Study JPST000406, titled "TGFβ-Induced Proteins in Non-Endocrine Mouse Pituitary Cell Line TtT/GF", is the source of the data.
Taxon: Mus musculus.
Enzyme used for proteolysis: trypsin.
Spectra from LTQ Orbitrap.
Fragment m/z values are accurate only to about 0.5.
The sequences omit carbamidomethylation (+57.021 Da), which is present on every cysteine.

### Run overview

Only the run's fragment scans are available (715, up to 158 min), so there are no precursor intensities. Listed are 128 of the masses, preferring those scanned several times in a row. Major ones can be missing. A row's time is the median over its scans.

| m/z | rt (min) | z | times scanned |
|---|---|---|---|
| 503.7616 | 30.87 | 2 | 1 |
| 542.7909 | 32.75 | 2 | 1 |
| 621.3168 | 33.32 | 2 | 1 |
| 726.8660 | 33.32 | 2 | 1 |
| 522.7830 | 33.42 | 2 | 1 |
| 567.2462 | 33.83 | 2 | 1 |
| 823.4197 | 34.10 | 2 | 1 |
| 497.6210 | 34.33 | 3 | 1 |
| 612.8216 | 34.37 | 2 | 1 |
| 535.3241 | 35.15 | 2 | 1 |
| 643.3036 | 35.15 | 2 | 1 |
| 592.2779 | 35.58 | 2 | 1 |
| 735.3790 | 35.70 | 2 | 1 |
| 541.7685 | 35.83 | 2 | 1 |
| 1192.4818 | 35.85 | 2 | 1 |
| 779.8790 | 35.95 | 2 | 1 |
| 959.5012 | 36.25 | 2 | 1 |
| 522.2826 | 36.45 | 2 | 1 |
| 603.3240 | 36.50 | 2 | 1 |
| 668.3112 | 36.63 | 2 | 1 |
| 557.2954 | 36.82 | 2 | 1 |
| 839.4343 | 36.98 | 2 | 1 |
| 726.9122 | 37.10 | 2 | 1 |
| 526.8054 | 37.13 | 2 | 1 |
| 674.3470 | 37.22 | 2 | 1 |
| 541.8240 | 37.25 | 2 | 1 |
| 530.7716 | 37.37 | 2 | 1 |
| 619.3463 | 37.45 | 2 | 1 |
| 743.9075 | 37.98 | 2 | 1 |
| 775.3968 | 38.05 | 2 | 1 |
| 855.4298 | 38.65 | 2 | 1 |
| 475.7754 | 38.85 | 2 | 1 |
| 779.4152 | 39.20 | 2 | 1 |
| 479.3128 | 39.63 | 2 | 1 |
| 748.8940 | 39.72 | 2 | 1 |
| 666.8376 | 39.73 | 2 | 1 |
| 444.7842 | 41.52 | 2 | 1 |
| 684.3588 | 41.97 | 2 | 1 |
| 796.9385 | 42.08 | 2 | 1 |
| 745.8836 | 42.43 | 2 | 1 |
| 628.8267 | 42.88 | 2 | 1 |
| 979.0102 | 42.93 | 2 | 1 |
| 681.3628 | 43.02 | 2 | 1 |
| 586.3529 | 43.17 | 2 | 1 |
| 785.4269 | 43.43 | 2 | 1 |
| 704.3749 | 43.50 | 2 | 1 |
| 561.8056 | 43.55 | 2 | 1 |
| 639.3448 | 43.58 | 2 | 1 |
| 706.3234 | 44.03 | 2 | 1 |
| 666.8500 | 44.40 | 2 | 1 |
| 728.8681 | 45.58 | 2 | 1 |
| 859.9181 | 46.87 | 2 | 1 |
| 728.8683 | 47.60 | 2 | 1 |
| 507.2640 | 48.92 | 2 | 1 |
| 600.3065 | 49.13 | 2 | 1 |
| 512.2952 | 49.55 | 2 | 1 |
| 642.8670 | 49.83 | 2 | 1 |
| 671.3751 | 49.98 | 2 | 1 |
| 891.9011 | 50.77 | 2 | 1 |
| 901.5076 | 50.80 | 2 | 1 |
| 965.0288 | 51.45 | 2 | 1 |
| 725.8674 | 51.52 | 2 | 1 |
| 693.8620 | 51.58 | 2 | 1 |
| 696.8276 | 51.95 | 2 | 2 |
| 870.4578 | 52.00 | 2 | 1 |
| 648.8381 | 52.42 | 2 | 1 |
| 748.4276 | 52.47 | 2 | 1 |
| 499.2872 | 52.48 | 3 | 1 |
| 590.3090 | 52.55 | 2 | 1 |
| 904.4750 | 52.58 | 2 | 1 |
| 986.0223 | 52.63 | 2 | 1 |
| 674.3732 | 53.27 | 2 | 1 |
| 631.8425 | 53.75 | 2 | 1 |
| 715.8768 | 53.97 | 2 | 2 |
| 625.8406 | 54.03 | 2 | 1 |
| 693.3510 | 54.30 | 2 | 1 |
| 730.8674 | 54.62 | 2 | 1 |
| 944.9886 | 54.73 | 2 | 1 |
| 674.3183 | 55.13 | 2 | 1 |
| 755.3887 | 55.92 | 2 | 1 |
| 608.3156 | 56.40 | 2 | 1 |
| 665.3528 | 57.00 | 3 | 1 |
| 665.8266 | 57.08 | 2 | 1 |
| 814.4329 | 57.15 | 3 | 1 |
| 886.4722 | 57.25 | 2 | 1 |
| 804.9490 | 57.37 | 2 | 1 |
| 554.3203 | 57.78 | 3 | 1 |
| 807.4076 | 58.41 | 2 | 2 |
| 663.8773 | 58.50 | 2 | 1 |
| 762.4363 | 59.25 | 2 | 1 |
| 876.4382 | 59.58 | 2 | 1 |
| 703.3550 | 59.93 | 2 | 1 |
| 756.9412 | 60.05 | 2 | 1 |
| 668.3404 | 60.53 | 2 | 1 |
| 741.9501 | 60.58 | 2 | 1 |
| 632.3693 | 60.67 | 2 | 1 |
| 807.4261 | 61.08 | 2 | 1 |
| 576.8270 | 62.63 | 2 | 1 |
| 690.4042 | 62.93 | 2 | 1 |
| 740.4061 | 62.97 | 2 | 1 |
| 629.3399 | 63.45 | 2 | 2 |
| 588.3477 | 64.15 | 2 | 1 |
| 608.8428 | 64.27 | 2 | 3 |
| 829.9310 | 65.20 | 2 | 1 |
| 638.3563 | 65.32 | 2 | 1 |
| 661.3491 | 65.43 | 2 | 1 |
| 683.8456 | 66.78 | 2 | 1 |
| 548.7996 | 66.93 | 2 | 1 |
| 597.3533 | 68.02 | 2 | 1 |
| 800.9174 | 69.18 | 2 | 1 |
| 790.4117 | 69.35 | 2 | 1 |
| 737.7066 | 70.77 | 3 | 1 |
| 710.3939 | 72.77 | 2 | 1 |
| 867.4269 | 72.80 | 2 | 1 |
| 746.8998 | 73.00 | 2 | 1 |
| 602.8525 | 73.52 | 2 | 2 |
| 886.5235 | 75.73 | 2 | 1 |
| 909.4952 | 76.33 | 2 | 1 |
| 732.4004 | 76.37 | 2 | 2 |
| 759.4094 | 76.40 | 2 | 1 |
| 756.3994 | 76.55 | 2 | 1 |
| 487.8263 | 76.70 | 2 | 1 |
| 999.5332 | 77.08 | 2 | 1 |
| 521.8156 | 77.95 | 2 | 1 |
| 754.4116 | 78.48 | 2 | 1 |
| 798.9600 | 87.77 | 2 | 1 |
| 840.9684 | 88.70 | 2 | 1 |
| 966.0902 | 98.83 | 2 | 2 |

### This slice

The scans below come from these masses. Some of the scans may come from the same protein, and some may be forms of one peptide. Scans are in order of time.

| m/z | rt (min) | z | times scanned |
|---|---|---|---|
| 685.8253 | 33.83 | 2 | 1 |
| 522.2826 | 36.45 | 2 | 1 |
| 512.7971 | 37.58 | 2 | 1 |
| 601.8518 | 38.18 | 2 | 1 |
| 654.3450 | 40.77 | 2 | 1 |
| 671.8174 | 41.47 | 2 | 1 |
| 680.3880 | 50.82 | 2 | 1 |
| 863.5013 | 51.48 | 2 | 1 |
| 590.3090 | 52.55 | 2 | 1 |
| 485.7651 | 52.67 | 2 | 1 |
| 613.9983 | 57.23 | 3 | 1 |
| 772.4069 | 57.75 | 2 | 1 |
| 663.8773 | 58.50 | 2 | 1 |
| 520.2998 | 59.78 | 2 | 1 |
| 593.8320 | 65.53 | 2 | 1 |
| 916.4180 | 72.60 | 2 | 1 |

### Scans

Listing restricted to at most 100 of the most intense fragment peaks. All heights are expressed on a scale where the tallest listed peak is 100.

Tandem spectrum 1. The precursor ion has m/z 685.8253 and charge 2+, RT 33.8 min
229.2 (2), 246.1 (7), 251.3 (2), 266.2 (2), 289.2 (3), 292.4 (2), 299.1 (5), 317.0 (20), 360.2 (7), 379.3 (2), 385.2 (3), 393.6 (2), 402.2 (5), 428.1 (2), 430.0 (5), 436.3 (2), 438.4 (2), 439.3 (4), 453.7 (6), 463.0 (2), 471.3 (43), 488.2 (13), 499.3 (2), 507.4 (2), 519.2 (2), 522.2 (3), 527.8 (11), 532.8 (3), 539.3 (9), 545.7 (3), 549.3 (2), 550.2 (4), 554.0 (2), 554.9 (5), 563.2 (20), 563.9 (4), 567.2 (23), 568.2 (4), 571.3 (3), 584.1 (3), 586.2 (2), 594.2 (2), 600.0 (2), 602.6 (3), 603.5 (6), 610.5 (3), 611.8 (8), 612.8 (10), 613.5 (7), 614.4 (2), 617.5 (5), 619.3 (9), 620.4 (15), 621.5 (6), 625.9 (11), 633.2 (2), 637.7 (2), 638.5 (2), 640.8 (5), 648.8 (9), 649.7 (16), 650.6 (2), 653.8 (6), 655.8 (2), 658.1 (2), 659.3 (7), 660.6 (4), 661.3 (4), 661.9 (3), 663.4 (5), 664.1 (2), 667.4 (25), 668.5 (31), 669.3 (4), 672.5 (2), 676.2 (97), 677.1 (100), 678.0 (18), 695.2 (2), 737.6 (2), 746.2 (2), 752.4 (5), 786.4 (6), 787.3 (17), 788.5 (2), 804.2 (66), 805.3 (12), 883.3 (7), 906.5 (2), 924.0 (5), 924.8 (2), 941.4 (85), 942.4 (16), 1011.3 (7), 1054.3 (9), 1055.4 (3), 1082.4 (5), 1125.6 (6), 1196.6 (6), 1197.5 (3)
Top hit: MNALHQGMQANR
Assignment confidence: near certain, 99%
Peak annotations:
360.2 y3
488.2 y4
619.3 y5
676.2 y6
804.2 y7
941.4 y8
471.3 y8++
1054.3 y9
527.8 y9++
1125.6 y10
563.2 y10++
620.4 y11++
246.1 b2
317.0 b3
430.0 b4
567.2 b5
752.4 b7
883.3 b8
1011.3 b9
1082.4 b10
1196.6 b11
659.3 y6-NH3
787.3 y7-NH3
299.1 b3-H2O
550.2 b5-NH3
402.2 a4
539.3 a5
677.1 parent-H2O++
568.2 b5 isotope
805.3 y7 isotope
942.4 y8 isotope
1055.4 y9 isotope
1197.5 b11 isotope

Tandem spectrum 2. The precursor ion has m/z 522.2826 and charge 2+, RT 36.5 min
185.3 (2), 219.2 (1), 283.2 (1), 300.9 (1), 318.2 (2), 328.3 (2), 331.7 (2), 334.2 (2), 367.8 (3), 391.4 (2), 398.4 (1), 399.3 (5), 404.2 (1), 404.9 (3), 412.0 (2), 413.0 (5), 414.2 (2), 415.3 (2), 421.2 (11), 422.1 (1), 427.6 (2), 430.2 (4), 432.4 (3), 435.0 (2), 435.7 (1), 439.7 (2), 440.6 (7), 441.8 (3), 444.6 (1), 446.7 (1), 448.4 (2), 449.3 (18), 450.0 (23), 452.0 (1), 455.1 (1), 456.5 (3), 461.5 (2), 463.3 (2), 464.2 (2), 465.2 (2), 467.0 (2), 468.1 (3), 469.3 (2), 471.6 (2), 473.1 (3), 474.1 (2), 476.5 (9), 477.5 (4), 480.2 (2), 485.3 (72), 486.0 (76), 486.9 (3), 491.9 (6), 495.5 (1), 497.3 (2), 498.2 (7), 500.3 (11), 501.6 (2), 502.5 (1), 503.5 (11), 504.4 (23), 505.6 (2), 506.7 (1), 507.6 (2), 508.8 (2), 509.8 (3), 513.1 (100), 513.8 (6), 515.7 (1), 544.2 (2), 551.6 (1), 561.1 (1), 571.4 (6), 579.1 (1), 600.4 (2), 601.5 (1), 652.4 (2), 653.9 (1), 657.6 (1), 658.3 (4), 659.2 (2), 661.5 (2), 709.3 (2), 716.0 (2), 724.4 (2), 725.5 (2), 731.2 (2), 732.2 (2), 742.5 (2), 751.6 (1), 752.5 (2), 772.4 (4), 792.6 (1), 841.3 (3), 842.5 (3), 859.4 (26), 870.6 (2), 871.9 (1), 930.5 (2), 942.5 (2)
Top hit: IASNSATAFR[Label:13C(6)]
Assignment confidence: near certain, 99%
Peak annotations:
328.3 y2
399.3 y3
500.3 y4
571.4 y5
658.3 y6
772.4 y7
859.4 y8
430.2 y8++
930.5 y9
842.5 y8-NH3
421.2 y8-H2O++
513.1 parent-H2O++
659.2 y6 isotope

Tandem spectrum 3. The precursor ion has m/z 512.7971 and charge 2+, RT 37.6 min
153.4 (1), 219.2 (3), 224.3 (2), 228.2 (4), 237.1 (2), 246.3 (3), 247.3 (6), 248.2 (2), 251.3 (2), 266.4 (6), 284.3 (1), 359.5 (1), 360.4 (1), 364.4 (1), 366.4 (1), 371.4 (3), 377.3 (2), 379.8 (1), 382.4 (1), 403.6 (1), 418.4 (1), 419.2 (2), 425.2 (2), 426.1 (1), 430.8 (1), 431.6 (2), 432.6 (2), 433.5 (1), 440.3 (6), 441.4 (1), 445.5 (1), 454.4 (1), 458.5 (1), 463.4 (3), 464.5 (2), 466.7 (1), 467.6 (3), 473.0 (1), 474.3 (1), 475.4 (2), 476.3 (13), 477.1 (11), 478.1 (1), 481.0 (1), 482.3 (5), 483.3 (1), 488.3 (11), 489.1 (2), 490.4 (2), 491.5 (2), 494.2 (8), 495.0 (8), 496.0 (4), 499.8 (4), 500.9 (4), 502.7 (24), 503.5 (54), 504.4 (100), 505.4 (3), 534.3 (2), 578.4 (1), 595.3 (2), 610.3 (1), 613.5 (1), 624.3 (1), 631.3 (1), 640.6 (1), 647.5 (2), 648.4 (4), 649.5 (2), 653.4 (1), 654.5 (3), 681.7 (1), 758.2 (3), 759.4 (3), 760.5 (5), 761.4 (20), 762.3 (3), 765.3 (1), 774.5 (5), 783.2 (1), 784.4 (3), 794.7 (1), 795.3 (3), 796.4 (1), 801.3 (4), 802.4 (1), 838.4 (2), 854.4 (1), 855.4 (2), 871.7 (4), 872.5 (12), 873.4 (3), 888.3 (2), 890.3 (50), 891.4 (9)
Top hit: K[Label:13C(6)]ELNYFAK[Label:13C(6)]
Assignment confidence: near certain, 99%
Peak annotations:
371.4 y3
648.4 y5
761.4 y6
890.3 y7
801.3 b6
872.5 b7
247.3 b2-NH3
784.4 b6-NH3
503.5 parent-H2O++
649.5 y5 isotope
762.3 y6 isotope
802.4 b6 isotope
891.4 y7 isotope

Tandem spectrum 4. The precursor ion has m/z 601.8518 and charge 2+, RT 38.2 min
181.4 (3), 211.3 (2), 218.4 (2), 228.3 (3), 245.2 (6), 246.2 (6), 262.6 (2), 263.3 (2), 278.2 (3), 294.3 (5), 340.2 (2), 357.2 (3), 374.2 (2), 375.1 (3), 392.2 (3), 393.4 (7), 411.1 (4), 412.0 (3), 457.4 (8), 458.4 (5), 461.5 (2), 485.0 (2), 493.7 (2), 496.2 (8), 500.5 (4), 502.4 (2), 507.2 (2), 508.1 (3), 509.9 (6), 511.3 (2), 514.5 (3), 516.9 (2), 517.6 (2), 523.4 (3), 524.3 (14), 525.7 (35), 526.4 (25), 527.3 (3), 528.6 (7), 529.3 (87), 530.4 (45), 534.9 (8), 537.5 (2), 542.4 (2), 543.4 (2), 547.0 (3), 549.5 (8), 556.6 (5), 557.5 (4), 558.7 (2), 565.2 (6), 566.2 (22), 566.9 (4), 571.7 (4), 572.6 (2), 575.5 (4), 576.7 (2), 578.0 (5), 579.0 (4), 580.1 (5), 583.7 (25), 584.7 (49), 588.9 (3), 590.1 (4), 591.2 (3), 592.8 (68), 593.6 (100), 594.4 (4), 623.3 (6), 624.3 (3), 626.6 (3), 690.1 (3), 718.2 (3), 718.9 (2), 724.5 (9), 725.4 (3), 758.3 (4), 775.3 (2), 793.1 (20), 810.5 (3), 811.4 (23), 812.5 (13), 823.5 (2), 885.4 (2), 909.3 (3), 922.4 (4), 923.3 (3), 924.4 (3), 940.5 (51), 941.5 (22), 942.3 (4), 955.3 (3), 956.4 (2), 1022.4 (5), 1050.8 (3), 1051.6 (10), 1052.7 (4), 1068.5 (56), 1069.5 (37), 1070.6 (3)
Top hit: K[Label:13C(6)]QESTVMVLR[Label:13C(6)]
Assignment confidence: near certain, 99%
Peak annotations:
294.3 y2
524.3 y4
623.3 y5
724.5 y6
811.4 y7
940.5 y8
1068.5 y9
392.2 b3
810.5 b7
909.3 b8
1022.4 b9
1051.6 y9-NH3
245.2 b2-H2O
374.2 b3-H2O
592.8 parent-H2O++
624.3 y5 isotope
725.4 y6 isotope
812.5 y7 isotope
941.5 y8 isotope
1052.7 y9-NH3 isotope
1069.5 y9 isotope

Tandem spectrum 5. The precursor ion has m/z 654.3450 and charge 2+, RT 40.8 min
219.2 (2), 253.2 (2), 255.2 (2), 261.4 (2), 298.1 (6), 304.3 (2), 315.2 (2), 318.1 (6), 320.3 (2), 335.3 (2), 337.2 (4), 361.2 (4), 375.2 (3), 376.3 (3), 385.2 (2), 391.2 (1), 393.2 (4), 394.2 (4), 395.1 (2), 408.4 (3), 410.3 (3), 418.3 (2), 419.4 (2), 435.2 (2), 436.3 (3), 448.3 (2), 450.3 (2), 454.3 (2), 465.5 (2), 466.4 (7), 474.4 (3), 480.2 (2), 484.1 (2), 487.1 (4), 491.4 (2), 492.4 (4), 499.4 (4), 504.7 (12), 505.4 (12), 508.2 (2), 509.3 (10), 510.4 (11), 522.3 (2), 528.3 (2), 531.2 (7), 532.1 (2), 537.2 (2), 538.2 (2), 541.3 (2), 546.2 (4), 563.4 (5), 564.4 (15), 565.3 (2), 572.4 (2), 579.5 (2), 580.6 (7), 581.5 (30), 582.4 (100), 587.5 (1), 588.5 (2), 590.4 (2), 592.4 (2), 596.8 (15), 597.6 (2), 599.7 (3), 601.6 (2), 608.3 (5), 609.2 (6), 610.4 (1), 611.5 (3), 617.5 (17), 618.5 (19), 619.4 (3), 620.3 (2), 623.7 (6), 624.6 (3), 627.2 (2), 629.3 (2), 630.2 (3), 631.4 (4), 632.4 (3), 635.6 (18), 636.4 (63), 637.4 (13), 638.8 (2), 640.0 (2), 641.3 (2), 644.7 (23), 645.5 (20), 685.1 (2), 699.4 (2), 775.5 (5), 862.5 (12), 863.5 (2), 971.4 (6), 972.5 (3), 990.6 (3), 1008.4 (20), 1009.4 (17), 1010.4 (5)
Top hit: DMAQSIYR[Label:13C(6)]PSK[Label:13C(6)]
Assignment confidence: likely, 80%
Also possible: other - long shot, 20%
Peak annotations:
337.2 y3
499.4 y4
775.5 y6
862.5 y7
990.6 y8
596.8 y10++
318.1 b3
971.4 b8
320.3 y3-NH3
219.2 a2
863.5 y7 isotope

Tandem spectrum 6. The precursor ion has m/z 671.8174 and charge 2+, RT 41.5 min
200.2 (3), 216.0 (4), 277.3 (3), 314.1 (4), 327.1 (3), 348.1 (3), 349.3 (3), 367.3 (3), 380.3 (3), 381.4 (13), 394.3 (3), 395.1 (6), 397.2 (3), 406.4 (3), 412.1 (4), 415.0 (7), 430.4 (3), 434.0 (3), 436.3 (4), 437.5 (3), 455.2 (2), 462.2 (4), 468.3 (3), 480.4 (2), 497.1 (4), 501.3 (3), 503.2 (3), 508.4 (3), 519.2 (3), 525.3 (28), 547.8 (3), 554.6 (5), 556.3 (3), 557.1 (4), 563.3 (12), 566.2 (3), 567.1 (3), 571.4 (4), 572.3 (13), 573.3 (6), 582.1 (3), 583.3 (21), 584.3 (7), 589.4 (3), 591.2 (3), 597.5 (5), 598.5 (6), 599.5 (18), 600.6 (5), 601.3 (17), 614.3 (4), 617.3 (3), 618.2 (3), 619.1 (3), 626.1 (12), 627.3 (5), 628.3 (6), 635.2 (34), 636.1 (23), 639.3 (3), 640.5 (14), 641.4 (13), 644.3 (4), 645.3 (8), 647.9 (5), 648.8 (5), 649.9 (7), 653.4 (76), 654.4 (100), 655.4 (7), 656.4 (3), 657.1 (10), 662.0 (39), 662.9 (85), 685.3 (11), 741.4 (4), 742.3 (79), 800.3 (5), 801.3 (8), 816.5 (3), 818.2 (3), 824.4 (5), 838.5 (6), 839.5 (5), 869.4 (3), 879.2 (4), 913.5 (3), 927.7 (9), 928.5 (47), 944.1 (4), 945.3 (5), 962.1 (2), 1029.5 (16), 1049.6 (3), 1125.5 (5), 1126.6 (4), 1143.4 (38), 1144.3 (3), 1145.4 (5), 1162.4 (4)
Top hit: AQNTWGCGSSLR[Label:13C(6)]
Assignment confidence: near certain, 99%
Peak annotations:
381.4 y3
468.3 y4
525.3 y5
685.3 y6
742.3 y7
928.5 y8
1029.5 y9
1143.4 y10
572.3 y10++
200.2 b2
314.1 b3
601.3 b5
1125.5 y10-H2O
563.3 y10-H2O++
397.2 b4-H2O
583.3 b5-H2O
800.3 b7-H2O
801.3 b7-NH3
662.9 parent-H2O++
1144.3 y10 isotope

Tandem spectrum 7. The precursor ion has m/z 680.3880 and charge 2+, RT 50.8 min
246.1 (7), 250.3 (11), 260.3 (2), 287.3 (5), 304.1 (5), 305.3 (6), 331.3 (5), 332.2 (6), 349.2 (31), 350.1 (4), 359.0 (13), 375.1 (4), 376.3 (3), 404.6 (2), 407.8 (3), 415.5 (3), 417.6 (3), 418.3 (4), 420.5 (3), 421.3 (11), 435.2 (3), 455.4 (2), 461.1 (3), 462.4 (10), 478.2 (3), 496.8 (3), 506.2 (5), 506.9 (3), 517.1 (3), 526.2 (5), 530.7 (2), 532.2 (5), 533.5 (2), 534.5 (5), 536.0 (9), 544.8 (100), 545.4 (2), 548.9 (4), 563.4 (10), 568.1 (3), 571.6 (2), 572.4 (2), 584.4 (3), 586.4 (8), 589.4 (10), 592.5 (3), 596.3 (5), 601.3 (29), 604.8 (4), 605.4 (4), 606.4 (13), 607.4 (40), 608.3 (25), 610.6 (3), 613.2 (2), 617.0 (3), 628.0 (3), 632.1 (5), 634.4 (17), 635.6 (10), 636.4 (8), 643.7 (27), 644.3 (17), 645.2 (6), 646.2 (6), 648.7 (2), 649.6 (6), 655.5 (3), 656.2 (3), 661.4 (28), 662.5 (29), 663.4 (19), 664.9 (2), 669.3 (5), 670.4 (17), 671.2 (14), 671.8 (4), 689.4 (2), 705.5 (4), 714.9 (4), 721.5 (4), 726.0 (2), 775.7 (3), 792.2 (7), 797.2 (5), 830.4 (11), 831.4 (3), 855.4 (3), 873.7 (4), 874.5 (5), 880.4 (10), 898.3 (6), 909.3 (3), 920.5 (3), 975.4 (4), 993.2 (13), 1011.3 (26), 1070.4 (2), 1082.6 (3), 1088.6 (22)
Top hit: SALPAQSAATLPAR[Label:13C(6)]
Assignment confidence: near certain, 99%
Peak annotations:
349.2 y3
462.4 y4
563.4 y5
634.4 y6
705.5 y7
920.5 y9
1088.6 y11
544.8 y11++
601.3 y12++
1011.3 b11
536.0 y11-H2O++
880.4 b10-H2O
350.1 y3 isotope

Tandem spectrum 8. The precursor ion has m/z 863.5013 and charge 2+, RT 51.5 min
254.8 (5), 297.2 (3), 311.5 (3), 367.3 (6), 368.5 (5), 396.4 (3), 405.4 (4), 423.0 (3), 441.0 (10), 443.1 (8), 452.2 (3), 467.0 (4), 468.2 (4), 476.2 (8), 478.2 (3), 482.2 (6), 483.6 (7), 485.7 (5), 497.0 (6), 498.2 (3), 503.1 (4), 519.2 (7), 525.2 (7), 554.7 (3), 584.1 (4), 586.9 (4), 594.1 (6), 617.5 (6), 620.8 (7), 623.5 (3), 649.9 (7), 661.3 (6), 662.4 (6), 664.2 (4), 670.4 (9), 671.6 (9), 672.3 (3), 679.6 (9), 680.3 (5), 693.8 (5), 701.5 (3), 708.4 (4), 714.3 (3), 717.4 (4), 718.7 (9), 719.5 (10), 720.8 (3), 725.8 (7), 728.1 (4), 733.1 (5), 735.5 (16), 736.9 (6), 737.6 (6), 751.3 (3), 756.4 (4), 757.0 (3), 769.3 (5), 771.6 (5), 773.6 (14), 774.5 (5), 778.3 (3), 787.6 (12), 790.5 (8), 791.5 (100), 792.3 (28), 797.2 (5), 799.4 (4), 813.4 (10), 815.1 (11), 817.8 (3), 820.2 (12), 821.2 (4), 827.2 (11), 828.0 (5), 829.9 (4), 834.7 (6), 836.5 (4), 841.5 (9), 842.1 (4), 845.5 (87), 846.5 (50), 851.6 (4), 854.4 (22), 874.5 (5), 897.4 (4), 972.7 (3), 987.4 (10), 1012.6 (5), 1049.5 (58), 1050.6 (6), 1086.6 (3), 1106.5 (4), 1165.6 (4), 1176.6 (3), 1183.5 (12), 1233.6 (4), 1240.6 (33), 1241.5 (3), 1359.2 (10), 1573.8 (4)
Top hit: TGVEVGK[Label:13C(6)]PTHFTVLTK[Label:13C(6)]
Assignment confidence: near certain, 99%
Peak annotations:
367.3 y3
714.3 y6
1049.5 y9
1183.5 y10
1240.6 y11
670.4 y12++
813.4 y15++
1012.6 b10
1573.8 b15
787.6 b15++
1165.6 y10-H2O
756.4 b8-H2O
854.4 parent-H2O++
1050.6 y9 isotope
1241.5 y11 isotope

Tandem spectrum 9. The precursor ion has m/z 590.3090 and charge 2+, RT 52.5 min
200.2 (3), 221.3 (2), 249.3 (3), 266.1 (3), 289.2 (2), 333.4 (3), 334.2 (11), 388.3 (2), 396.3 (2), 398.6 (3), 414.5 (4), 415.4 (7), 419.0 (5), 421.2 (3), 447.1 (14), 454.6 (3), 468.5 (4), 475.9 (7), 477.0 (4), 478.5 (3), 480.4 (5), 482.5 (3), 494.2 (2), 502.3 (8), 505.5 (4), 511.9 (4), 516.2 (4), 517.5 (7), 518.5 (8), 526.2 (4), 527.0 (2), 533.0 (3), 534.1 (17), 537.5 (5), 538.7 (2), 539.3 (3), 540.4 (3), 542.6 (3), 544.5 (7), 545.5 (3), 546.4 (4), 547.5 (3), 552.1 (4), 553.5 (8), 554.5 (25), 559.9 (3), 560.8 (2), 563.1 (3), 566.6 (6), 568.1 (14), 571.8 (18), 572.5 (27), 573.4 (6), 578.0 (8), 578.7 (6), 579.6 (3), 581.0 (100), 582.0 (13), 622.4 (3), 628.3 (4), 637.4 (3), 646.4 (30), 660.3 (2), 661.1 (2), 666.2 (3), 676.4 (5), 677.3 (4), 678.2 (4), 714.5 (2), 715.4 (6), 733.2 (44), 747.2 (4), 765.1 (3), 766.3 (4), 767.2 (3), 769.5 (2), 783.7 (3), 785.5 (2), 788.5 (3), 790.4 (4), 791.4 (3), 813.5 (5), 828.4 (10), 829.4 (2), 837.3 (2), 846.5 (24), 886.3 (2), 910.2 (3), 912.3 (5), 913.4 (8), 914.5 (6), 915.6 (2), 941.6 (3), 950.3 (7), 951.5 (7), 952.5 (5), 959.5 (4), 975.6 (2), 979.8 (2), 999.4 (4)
Top hit: GYLISGSSYAR[Label:13C(6)]
Assignment confidence: near certain, 99%
Peak annotations:
502.3 y4
646.4 y6
733.2 y7
846.5 y8
221.3 b2
334.2 b3
447.1 b4
534.1 b5
715.4 y7-H2O
828.4 y8-H2O
941.6 y9-H2O
581.0 parent-H2O++

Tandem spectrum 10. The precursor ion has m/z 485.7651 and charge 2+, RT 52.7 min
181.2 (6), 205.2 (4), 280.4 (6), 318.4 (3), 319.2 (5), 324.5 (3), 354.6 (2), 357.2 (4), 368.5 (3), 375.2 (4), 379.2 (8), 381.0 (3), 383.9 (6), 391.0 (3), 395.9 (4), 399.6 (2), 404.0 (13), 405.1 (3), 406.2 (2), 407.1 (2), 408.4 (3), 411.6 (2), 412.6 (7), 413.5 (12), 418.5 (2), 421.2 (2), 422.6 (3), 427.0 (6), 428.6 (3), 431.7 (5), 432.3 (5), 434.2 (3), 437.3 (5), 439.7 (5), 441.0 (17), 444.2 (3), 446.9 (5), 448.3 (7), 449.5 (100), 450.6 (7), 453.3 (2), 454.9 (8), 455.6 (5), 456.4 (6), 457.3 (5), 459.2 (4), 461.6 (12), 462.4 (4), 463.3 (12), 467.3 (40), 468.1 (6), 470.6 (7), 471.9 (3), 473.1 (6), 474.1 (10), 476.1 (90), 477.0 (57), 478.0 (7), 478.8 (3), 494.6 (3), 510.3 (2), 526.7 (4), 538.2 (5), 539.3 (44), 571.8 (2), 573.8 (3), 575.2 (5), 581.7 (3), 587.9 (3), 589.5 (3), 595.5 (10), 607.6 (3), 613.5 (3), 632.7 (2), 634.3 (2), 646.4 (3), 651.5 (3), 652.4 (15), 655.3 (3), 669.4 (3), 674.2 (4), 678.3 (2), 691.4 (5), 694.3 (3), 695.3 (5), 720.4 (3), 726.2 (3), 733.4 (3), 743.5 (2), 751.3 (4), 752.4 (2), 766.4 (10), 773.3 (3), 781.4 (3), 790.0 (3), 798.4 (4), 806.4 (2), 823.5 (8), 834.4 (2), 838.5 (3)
Top hit: FGNICVVR[Label:13C(6)]
Assignment confidence: near certain, 99%
Peak annotations:
181.2 y1
379.2 y3
539.3 y4
652.4 y5
766.4 y6
823.5 y7
205.2 b2
319.2 b3
432.3 b4
691.4 b6
575.2 b5-NH3

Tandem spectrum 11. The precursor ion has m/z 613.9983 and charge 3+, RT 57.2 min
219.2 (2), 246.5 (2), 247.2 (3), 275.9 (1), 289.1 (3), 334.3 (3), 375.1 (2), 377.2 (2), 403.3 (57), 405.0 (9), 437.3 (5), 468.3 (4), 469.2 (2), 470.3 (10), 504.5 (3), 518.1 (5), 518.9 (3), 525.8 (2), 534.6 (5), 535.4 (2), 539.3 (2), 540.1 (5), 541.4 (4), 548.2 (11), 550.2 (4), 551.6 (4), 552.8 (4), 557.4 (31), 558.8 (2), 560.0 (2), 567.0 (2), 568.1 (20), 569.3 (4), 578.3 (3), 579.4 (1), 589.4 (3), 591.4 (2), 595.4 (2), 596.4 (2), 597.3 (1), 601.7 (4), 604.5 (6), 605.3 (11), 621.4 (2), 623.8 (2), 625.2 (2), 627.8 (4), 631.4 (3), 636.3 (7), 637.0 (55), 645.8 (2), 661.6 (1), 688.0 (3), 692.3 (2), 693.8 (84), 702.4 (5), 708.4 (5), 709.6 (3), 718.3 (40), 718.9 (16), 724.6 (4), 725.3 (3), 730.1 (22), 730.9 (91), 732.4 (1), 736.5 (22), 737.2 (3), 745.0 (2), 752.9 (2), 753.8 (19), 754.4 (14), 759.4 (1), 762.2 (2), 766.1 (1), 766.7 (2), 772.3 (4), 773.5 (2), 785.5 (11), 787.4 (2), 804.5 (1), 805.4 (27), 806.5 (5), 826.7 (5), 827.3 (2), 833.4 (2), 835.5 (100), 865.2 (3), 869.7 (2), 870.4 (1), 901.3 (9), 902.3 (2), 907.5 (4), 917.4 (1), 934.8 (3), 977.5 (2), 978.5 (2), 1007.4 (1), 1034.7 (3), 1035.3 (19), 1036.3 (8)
Top hit: GIYAYGFEK[Label:13C(6)]PSAIQQR[Label:13C(6)]
Assignment confidence: near certain, 99%
Peak annotations:
708.4 y6
805.4 y7
403.3 y7++
470.3 y8++
534.6 y9++
637.0 y11++
718.3 y12++
753.8 y13++
835.5 y14++
557.4 y14+++
405.0 b4
568.1 b5
625.2 b6
772.3 b7
901.3 b8
1035.3 b9
518.1 b9++
702.4 b13++
693.8 b13-NH3++ or b13-H2O++
569.3 b5 isotope
709.6 y6 isotope
806.5 y7 isotope
902.3 b8 isotope
1036.3 b9 isotope

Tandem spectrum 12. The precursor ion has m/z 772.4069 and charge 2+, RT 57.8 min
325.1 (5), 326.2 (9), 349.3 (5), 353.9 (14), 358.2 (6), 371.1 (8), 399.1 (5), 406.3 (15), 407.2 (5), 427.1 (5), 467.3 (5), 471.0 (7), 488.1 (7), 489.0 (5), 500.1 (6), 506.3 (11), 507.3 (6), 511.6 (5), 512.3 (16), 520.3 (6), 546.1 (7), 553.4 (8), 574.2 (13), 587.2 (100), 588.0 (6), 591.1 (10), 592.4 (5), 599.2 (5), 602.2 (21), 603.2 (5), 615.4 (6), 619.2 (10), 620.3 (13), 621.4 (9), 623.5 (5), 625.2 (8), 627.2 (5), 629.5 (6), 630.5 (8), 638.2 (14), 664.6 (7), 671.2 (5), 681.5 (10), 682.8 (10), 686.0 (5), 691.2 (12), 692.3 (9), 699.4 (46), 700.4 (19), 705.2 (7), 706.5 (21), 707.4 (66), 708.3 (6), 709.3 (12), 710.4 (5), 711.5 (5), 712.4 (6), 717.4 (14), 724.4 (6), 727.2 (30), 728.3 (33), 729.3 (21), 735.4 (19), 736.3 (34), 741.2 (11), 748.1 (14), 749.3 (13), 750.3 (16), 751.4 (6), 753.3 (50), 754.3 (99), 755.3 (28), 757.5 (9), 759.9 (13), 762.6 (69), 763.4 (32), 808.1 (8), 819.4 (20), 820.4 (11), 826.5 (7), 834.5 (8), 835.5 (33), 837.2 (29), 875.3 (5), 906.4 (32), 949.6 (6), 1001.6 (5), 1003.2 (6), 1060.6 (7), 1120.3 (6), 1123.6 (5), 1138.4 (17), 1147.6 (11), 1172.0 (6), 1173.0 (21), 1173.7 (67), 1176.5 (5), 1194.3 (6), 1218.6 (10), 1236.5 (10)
Top hit: GANGAPGIAGAPGFPGAR[Label:13C(6)]
Assignment confidence: very likely, 90%
Peak annotations:
406.3 y4
553.4 y5
707.4 y7
835.5 y9
906.4 y10
1173.7 y13
587.2 y13++
371.1 b5
638.2 b8
709.3 b9
837.2 b11
1138.4 b14
620.3 b8-H2O
691.2 b9-H2O
819.4 b11-H2O
1218.6 b15-NH3
407.2 y4 isotope
708.3 y7 isotope
710.4 b9 isotope

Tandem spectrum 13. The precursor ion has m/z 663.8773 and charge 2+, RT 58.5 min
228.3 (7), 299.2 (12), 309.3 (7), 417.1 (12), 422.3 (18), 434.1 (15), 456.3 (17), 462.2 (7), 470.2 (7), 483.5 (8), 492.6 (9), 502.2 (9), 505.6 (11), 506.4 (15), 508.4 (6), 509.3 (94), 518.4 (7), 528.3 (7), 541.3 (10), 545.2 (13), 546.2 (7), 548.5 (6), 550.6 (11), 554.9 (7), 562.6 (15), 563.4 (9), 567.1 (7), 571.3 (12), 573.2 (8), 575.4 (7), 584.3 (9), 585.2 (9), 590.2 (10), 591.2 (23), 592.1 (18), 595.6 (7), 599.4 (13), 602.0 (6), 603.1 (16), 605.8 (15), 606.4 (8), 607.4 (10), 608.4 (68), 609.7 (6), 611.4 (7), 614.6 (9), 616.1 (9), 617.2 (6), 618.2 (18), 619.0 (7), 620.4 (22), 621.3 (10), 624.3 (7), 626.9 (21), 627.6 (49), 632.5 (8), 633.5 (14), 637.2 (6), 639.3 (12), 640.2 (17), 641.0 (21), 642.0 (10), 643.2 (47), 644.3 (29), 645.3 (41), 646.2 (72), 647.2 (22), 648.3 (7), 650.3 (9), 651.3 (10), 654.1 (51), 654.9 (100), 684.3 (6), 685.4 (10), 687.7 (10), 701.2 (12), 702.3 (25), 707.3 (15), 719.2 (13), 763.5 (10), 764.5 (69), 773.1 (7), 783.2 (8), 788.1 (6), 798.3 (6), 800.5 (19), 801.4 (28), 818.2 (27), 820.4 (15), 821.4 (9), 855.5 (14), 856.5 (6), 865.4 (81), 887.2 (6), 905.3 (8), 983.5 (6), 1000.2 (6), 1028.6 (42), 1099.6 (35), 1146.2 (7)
Top hit: LNAYTGVVSLQR[Label:13C(6)]
Assignment confidence: near certain, 99%
Peak annotations:
422.3 y3
509.3 y4
608.4 y5
707.3 y6
764.5 y7
865.4 y8
1028.6 y9
1099.6 y10
607.4 y11++
299.2 b3
462.2 b4
620.4 b6
545.2 b5-H2O
702.3 b7-NH3
800.5 b8-H2O
801.4 b8-NH3
434.1 a4
654.9 parent-H2O++
621.3 b6 isotope

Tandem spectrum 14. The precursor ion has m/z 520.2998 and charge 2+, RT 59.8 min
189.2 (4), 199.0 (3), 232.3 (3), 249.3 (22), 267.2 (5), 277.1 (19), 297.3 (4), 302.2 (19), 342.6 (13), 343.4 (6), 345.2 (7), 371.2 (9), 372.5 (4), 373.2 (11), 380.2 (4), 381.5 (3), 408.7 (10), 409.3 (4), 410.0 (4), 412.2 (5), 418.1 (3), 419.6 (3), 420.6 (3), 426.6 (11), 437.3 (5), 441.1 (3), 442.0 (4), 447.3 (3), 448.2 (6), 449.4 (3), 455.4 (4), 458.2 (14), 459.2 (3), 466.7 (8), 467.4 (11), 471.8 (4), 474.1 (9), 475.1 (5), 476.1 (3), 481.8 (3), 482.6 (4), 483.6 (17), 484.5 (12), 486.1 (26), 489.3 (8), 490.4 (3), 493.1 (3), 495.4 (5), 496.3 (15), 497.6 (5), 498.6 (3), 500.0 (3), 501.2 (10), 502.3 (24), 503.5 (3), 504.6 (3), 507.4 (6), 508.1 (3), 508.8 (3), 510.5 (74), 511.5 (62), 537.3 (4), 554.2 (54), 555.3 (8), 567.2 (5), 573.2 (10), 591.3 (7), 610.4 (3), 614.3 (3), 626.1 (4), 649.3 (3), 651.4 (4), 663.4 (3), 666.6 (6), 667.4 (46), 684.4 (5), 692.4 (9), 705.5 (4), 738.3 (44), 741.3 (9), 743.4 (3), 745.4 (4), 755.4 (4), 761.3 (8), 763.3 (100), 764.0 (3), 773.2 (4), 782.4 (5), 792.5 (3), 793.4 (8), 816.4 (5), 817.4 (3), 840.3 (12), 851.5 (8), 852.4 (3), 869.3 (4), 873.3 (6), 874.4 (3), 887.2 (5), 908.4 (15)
Top hit: MGLALSSLNK[Label:13C(6)]
Assignment confidence: near certain, 99%
Peak annotations:
267.2 y2
380.2 y3
467.4 y4
554.2 y5
667.4 y6
738.3 y7
851.5 y8
908.4 y9
302.2 b3
373.2 b4
486.1 b5
573.2 b6
649.3 y6-H2O
755.4 b8-H2O
345.2 a4
458.2 a5
852.4 y8 isotope

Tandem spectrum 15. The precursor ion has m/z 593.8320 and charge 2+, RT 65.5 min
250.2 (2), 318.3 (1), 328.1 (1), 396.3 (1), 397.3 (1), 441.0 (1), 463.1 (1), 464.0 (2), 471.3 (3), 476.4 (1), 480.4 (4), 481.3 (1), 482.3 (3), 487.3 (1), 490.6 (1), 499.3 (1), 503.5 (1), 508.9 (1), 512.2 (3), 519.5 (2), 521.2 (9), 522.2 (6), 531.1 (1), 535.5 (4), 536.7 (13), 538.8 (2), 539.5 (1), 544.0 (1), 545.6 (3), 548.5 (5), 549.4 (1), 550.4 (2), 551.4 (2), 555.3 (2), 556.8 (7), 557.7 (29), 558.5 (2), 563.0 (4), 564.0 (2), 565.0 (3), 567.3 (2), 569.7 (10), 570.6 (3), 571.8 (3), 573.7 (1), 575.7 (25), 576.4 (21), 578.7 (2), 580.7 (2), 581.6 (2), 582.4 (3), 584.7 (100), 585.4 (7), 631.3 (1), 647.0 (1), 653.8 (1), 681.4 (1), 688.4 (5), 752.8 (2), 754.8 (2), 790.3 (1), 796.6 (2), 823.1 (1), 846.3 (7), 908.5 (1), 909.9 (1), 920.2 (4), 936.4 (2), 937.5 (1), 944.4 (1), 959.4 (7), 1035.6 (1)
Top hit: QVIGTGSFFPK[Label:13C(6)]
Assignment confidence: near certain, 99%
Peak annotations:
688.4 y6
846.3 y8
959.4 y9
480.4 y9++
482.3 b5-NH3
521.2 y10-H2O++ or y10-NH3++
584.7 parent-H2O++

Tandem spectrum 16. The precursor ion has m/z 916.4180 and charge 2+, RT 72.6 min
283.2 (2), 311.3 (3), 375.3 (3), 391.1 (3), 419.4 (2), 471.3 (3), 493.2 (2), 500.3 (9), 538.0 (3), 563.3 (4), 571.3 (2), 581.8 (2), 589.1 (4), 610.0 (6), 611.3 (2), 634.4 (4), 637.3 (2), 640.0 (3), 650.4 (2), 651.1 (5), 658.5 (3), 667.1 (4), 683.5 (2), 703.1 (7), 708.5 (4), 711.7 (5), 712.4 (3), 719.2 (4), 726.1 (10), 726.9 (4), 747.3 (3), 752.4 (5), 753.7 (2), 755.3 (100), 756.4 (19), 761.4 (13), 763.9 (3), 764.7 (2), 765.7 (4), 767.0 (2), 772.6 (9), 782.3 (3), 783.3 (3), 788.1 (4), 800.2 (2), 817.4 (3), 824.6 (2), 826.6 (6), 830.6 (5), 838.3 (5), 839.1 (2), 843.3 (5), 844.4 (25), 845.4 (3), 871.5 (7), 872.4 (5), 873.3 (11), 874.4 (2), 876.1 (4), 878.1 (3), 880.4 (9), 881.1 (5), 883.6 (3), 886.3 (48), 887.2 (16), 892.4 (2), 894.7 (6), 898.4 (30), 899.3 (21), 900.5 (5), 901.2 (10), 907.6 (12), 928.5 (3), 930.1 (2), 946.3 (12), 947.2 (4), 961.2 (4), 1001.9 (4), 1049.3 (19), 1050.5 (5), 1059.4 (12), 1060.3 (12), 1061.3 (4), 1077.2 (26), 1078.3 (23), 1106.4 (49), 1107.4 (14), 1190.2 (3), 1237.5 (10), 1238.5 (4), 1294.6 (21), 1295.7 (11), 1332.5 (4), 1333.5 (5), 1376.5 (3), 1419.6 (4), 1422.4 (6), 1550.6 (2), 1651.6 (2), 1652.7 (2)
Top hit: YFVQGMGYMPSASMTR[Label:13C(6)]
Assignment confidence: near certain, 99%
Peak annotations:
500.3 y4
571.3 y5
755.3 y7
886.3 y8
1049.3 y9
1106.4 y10
1237.5 y11
1294.6 y12
761.4 y14++
538.0 b4
726.1 b6
783.3 b7
946.3 b8
1077.2 b9
1332.5 b12
1419.6 b13
1550.6 b14
1059.4 b9-H2O
1060.3 b9-NH3
907.6 parent-H2O++
756.4 y7 isotope
887.2 y8 isotope
947.2 b8 isotope
1050.5 y9 isotope
1061.3 b9-NH3 isotope
1107.4 y10 isotope
1238.5 y11 isotope
1295.7 y12 isotope

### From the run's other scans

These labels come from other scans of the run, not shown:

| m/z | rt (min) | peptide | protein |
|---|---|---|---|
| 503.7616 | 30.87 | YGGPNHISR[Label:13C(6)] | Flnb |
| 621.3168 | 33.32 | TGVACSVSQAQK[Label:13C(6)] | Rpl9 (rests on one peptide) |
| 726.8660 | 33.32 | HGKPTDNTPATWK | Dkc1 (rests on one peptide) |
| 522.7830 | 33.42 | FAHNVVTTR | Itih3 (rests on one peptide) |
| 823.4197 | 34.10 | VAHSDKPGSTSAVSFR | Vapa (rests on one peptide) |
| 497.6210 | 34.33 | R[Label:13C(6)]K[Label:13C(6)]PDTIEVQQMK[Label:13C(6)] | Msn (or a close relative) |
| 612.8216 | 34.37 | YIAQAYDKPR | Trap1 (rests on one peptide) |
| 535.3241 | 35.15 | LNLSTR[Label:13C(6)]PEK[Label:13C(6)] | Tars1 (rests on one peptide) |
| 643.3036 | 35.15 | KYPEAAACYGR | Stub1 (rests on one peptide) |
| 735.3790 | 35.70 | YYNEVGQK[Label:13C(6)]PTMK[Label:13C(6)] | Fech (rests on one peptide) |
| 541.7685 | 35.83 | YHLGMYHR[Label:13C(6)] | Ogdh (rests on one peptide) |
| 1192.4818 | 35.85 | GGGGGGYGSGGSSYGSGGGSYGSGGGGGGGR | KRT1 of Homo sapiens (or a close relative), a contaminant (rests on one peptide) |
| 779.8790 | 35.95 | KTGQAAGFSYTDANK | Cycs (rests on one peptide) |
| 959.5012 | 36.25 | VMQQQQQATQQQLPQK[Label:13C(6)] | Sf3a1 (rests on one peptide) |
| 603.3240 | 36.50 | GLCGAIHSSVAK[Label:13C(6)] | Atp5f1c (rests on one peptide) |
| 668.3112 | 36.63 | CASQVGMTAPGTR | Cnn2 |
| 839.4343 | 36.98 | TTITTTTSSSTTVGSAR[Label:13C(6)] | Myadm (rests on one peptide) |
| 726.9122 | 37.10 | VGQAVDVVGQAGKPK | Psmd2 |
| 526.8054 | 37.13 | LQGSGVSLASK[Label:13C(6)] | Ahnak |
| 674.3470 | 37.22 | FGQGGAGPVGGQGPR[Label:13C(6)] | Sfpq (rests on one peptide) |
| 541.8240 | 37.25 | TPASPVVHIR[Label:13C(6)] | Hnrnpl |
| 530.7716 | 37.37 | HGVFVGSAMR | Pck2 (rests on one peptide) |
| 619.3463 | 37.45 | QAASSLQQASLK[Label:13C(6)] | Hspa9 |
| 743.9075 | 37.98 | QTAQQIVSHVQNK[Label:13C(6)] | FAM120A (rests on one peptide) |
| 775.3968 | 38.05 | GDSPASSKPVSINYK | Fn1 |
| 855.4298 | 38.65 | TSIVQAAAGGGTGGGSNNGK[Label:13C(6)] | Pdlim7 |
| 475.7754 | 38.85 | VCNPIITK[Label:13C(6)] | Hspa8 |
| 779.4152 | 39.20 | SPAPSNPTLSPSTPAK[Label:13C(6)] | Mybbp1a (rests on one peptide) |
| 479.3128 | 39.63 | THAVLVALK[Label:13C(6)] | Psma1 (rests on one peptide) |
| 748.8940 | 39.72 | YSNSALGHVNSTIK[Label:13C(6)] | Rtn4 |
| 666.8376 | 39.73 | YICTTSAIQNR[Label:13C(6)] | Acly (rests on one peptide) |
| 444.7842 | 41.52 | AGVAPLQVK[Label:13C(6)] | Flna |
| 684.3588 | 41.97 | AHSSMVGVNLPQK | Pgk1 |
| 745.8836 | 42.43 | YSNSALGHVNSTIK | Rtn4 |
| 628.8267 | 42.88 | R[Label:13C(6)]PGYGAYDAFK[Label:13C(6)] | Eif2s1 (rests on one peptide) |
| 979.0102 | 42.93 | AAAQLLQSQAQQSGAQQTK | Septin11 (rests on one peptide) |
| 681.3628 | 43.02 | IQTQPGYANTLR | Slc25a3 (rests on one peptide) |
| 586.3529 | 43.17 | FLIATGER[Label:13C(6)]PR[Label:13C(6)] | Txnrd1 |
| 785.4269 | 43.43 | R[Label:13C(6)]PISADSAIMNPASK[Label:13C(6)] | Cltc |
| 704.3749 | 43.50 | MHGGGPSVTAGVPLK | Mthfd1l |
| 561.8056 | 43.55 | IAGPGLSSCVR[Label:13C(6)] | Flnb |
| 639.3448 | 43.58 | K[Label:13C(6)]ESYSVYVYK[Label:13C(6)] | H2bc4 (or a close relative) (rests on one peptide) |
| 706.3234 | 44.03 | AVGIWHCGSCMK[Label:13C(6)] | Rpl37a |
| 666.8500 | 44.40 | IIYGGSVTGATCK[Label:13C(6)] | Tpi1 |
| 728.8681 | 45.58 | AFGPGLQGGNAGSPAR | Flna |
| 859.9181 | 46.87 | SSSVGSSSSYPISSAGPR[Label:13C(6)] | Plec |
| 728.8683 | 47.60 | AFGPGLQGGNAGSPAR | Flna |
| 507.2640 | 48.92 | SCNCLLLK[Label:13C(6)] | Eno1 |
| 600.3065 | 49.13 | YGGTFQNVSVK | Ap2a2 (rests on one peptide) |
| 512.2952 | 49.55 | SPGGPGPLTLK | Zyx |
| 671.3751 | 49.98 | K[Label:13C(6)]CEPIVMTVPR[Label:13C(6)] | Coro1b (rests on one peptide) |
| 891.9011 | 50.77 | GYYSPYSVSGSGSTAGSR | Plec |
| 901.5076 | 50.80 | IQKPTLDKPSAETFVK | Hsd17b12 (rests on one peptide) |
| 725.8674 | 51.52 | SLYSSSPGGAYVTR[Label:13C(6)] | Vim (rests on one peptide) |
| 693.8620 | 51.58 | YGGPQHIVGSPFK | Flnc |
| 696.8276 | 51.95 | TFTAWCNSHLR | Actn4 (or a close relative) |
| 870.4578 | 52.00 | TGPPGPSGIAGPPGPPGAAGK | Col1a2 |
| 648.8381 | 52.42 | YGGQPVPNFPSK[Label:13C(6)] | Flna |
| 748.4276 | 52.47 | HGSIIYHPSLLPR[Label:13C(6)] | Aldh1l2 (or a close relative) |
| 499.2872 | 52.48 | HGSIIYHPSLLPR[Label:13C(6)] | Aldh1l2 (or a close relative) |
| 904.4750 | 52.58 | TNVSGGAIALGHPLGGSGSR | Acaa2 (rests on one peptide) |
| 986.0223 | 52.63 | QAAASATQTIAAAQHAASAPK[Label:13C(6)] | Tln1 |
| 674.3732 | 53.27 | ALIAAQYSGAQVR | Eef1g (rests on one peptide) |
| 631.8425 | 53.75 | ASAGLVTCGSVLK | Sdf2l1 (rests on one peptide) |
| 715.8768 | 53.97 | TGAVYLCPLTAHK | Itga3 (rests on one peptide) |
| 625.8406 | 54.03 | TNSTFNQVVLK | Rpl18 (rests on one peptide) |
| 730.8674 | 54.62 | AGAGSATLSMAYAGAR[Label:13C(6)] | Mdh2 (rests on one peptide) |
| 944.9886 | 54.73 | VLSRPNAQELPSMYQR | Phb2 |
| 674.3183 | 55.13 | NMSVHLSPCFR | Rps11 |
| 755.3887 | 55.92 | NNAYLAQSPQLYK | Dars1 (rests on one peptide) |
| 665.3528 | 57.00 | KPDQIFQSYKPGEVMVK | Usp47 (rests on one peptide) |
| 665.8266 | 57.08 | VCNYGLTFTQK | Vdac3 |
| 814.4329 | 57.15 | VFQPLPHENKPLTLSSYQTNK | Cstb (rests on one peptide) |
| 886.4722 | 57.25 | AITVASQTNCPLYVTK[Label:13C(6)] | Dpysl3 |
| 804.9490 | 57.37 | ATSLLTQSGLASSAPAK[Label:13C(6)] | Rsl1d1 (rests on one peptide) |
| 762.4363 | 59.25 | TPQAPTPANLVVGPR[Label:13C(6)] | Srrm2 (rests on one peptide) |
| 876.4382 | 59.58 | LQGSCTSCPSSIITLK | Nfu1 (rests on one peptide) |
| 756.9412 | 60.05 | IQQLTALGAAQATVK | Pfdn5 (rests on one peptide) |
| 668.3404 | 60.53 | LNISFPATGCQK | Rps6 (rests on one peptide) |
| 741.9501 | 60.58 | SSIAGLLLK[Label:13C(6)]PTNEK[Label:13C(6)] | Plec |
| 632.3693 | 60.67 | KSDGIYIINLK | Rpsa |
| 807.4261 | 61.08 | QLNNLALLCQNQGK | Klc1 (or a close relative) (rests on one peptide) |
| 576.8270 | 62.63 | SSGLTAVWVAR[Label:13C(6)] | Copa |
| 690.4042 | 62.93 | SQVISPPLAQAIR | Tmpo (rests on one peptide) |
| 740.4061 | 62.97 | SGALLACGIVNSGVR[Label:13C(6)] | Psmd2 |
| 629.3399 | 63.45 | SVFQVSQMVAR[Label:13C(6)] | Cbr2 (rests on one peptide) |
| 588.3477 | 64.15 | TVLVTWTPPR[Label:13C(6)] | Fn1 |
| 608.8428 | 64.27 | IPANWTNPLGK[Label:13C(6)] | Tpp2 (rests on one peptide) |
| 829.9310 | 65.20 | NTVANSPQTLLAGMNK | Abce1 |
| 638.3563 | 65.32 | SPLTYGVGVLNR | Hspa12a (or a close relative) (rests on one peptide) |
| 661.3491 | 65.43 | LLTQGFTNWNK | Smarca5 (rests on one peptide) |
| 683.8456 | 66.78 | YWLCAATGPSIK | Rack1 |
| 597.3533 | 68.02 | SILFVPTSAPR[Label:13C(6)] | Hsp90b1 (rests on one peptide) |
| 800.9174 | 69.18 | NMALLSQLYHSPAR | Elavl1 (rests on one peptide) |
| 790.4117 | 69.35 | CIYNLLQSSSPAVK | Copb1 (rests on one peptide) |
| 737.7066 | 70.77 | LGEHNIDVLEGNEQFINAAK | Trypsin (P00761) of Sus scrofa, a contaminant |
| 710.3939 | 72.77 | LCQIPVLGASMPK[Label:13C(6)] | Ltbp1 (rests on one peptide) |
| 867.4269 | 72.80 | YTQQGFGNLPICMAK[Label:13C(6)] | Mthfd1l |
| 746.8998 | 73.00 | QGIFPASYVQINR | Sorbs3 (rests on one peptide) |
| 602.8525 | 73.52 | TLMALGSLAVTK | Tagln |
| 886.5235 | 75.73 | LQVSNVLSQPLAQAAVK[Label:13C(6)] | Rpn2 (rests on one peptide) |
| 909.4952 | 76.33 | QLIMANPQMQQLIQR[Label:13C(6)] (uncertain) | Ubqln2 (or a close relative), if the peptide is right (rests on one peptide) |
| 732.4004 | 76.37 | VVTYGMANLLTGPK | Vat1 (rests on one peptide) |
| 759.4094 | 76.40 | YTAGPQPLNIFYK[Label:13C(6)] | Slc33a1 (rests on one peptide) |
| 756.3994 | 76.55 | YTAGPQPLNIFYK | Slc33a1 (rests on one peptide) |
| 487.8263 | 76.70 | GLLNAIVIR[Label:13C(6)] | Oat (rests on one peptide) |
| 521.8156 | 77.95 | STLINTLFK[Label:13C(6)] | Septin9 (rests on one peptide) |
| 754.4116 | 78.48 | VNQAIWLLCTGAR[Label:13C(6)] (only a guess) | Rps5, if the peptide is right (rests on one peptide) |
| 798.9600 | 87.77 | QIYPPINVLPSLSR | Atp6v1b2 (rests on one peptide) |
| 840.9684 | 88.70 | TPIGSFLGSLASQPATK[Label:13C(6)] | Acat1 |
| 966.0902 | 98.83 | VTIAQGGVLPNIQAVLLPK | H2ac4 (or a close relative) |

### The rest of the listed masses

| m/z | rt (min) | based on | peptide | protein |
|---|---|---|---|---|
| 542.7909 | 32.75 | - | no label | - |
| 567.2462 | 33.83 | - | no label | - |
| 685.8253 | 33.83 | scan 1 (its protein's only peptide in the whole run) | MNALHQGMQANR | G6pdx (rests on one peptide) |
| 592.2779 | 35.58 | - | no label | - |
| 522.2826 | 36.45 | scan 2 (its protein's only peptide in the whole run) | IASNSATAFR[Label:13C(6)] | Col6a3 (rests on one peptide) |
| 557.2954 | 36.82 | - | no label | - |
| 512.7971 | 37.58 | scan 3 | K[Label:13C(6)]ELNYFAK[Label:13C(6)] | Pgk1 |
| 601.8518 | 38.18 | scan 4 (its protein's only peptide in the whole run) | K[Label:13C(6)]QESTVMVLR[Label:13C(6)] | Puf60 (rests on one peptide) |
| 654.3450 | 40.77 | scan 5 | DMAQSIYR[Label:13C(6)]PSK[Label:13C(6)] (uncertain) | Snw1, if the peptide is right |
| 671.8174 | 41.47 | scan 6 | AQNTWGCGSSLR[Label:13C(6)] | Lmna |
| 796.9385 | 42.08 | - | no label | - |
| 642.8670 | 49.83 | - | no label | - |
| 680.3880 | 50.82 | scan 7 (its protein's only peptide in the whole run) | SALPAQSAATLPAR[Label:13C(6)] | Sptbn1 (rests on one peptide) |
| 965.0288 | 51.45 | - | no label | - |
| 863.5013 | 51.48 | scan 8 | TGVEVGK[Label:13C(6)]PTHFTVLTK[Label:13C(6)] | Flnc |
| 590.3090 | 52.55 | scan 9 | GYLISGSSYAR[Label:13C(6)] | Cand1 |
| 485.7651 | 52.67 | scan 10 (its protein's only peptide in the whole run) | FGNICVVR[Label:13C(6)] | Sf3b3 (rests on one peptide) |
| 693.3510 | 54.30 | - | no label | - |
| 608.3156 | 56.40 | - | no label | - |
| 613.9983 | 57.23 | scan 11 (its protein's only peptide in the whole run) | GIYAYGFEK[Label:13C(6)]PSAIQQR[Label:13C(6)] | Eif4a1 (or a close relative) (rests on one peptide) |
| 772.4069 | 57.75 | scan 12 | GANGAPGIAGAPGFPGAR[Label:13C(6)] | Col1a1 |
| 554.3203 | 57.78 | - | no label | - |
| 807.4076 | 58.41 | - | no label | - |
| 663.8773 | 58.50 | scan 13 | LNAYTGVVSLQR[Label:13C(6)] | Fbln2 |
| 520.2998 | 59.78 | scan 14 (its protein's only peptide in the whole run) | MGLALSSLNK[Label:13C(6)] | Sgta (rests on one peptide) |
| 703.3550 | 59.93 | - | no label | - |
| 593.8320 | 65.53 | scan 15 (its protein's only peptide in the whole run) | QVIGTGSFFPK[Label:13C(6)] | Fhl1 (rests on one peptide) |
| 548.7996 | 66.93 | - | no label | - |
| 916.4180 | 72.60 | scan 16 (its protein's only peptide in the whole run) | YFVQGMGYMPSASMTR[Label:13C(6)] | Ndrg1 (rests on one peptide) |
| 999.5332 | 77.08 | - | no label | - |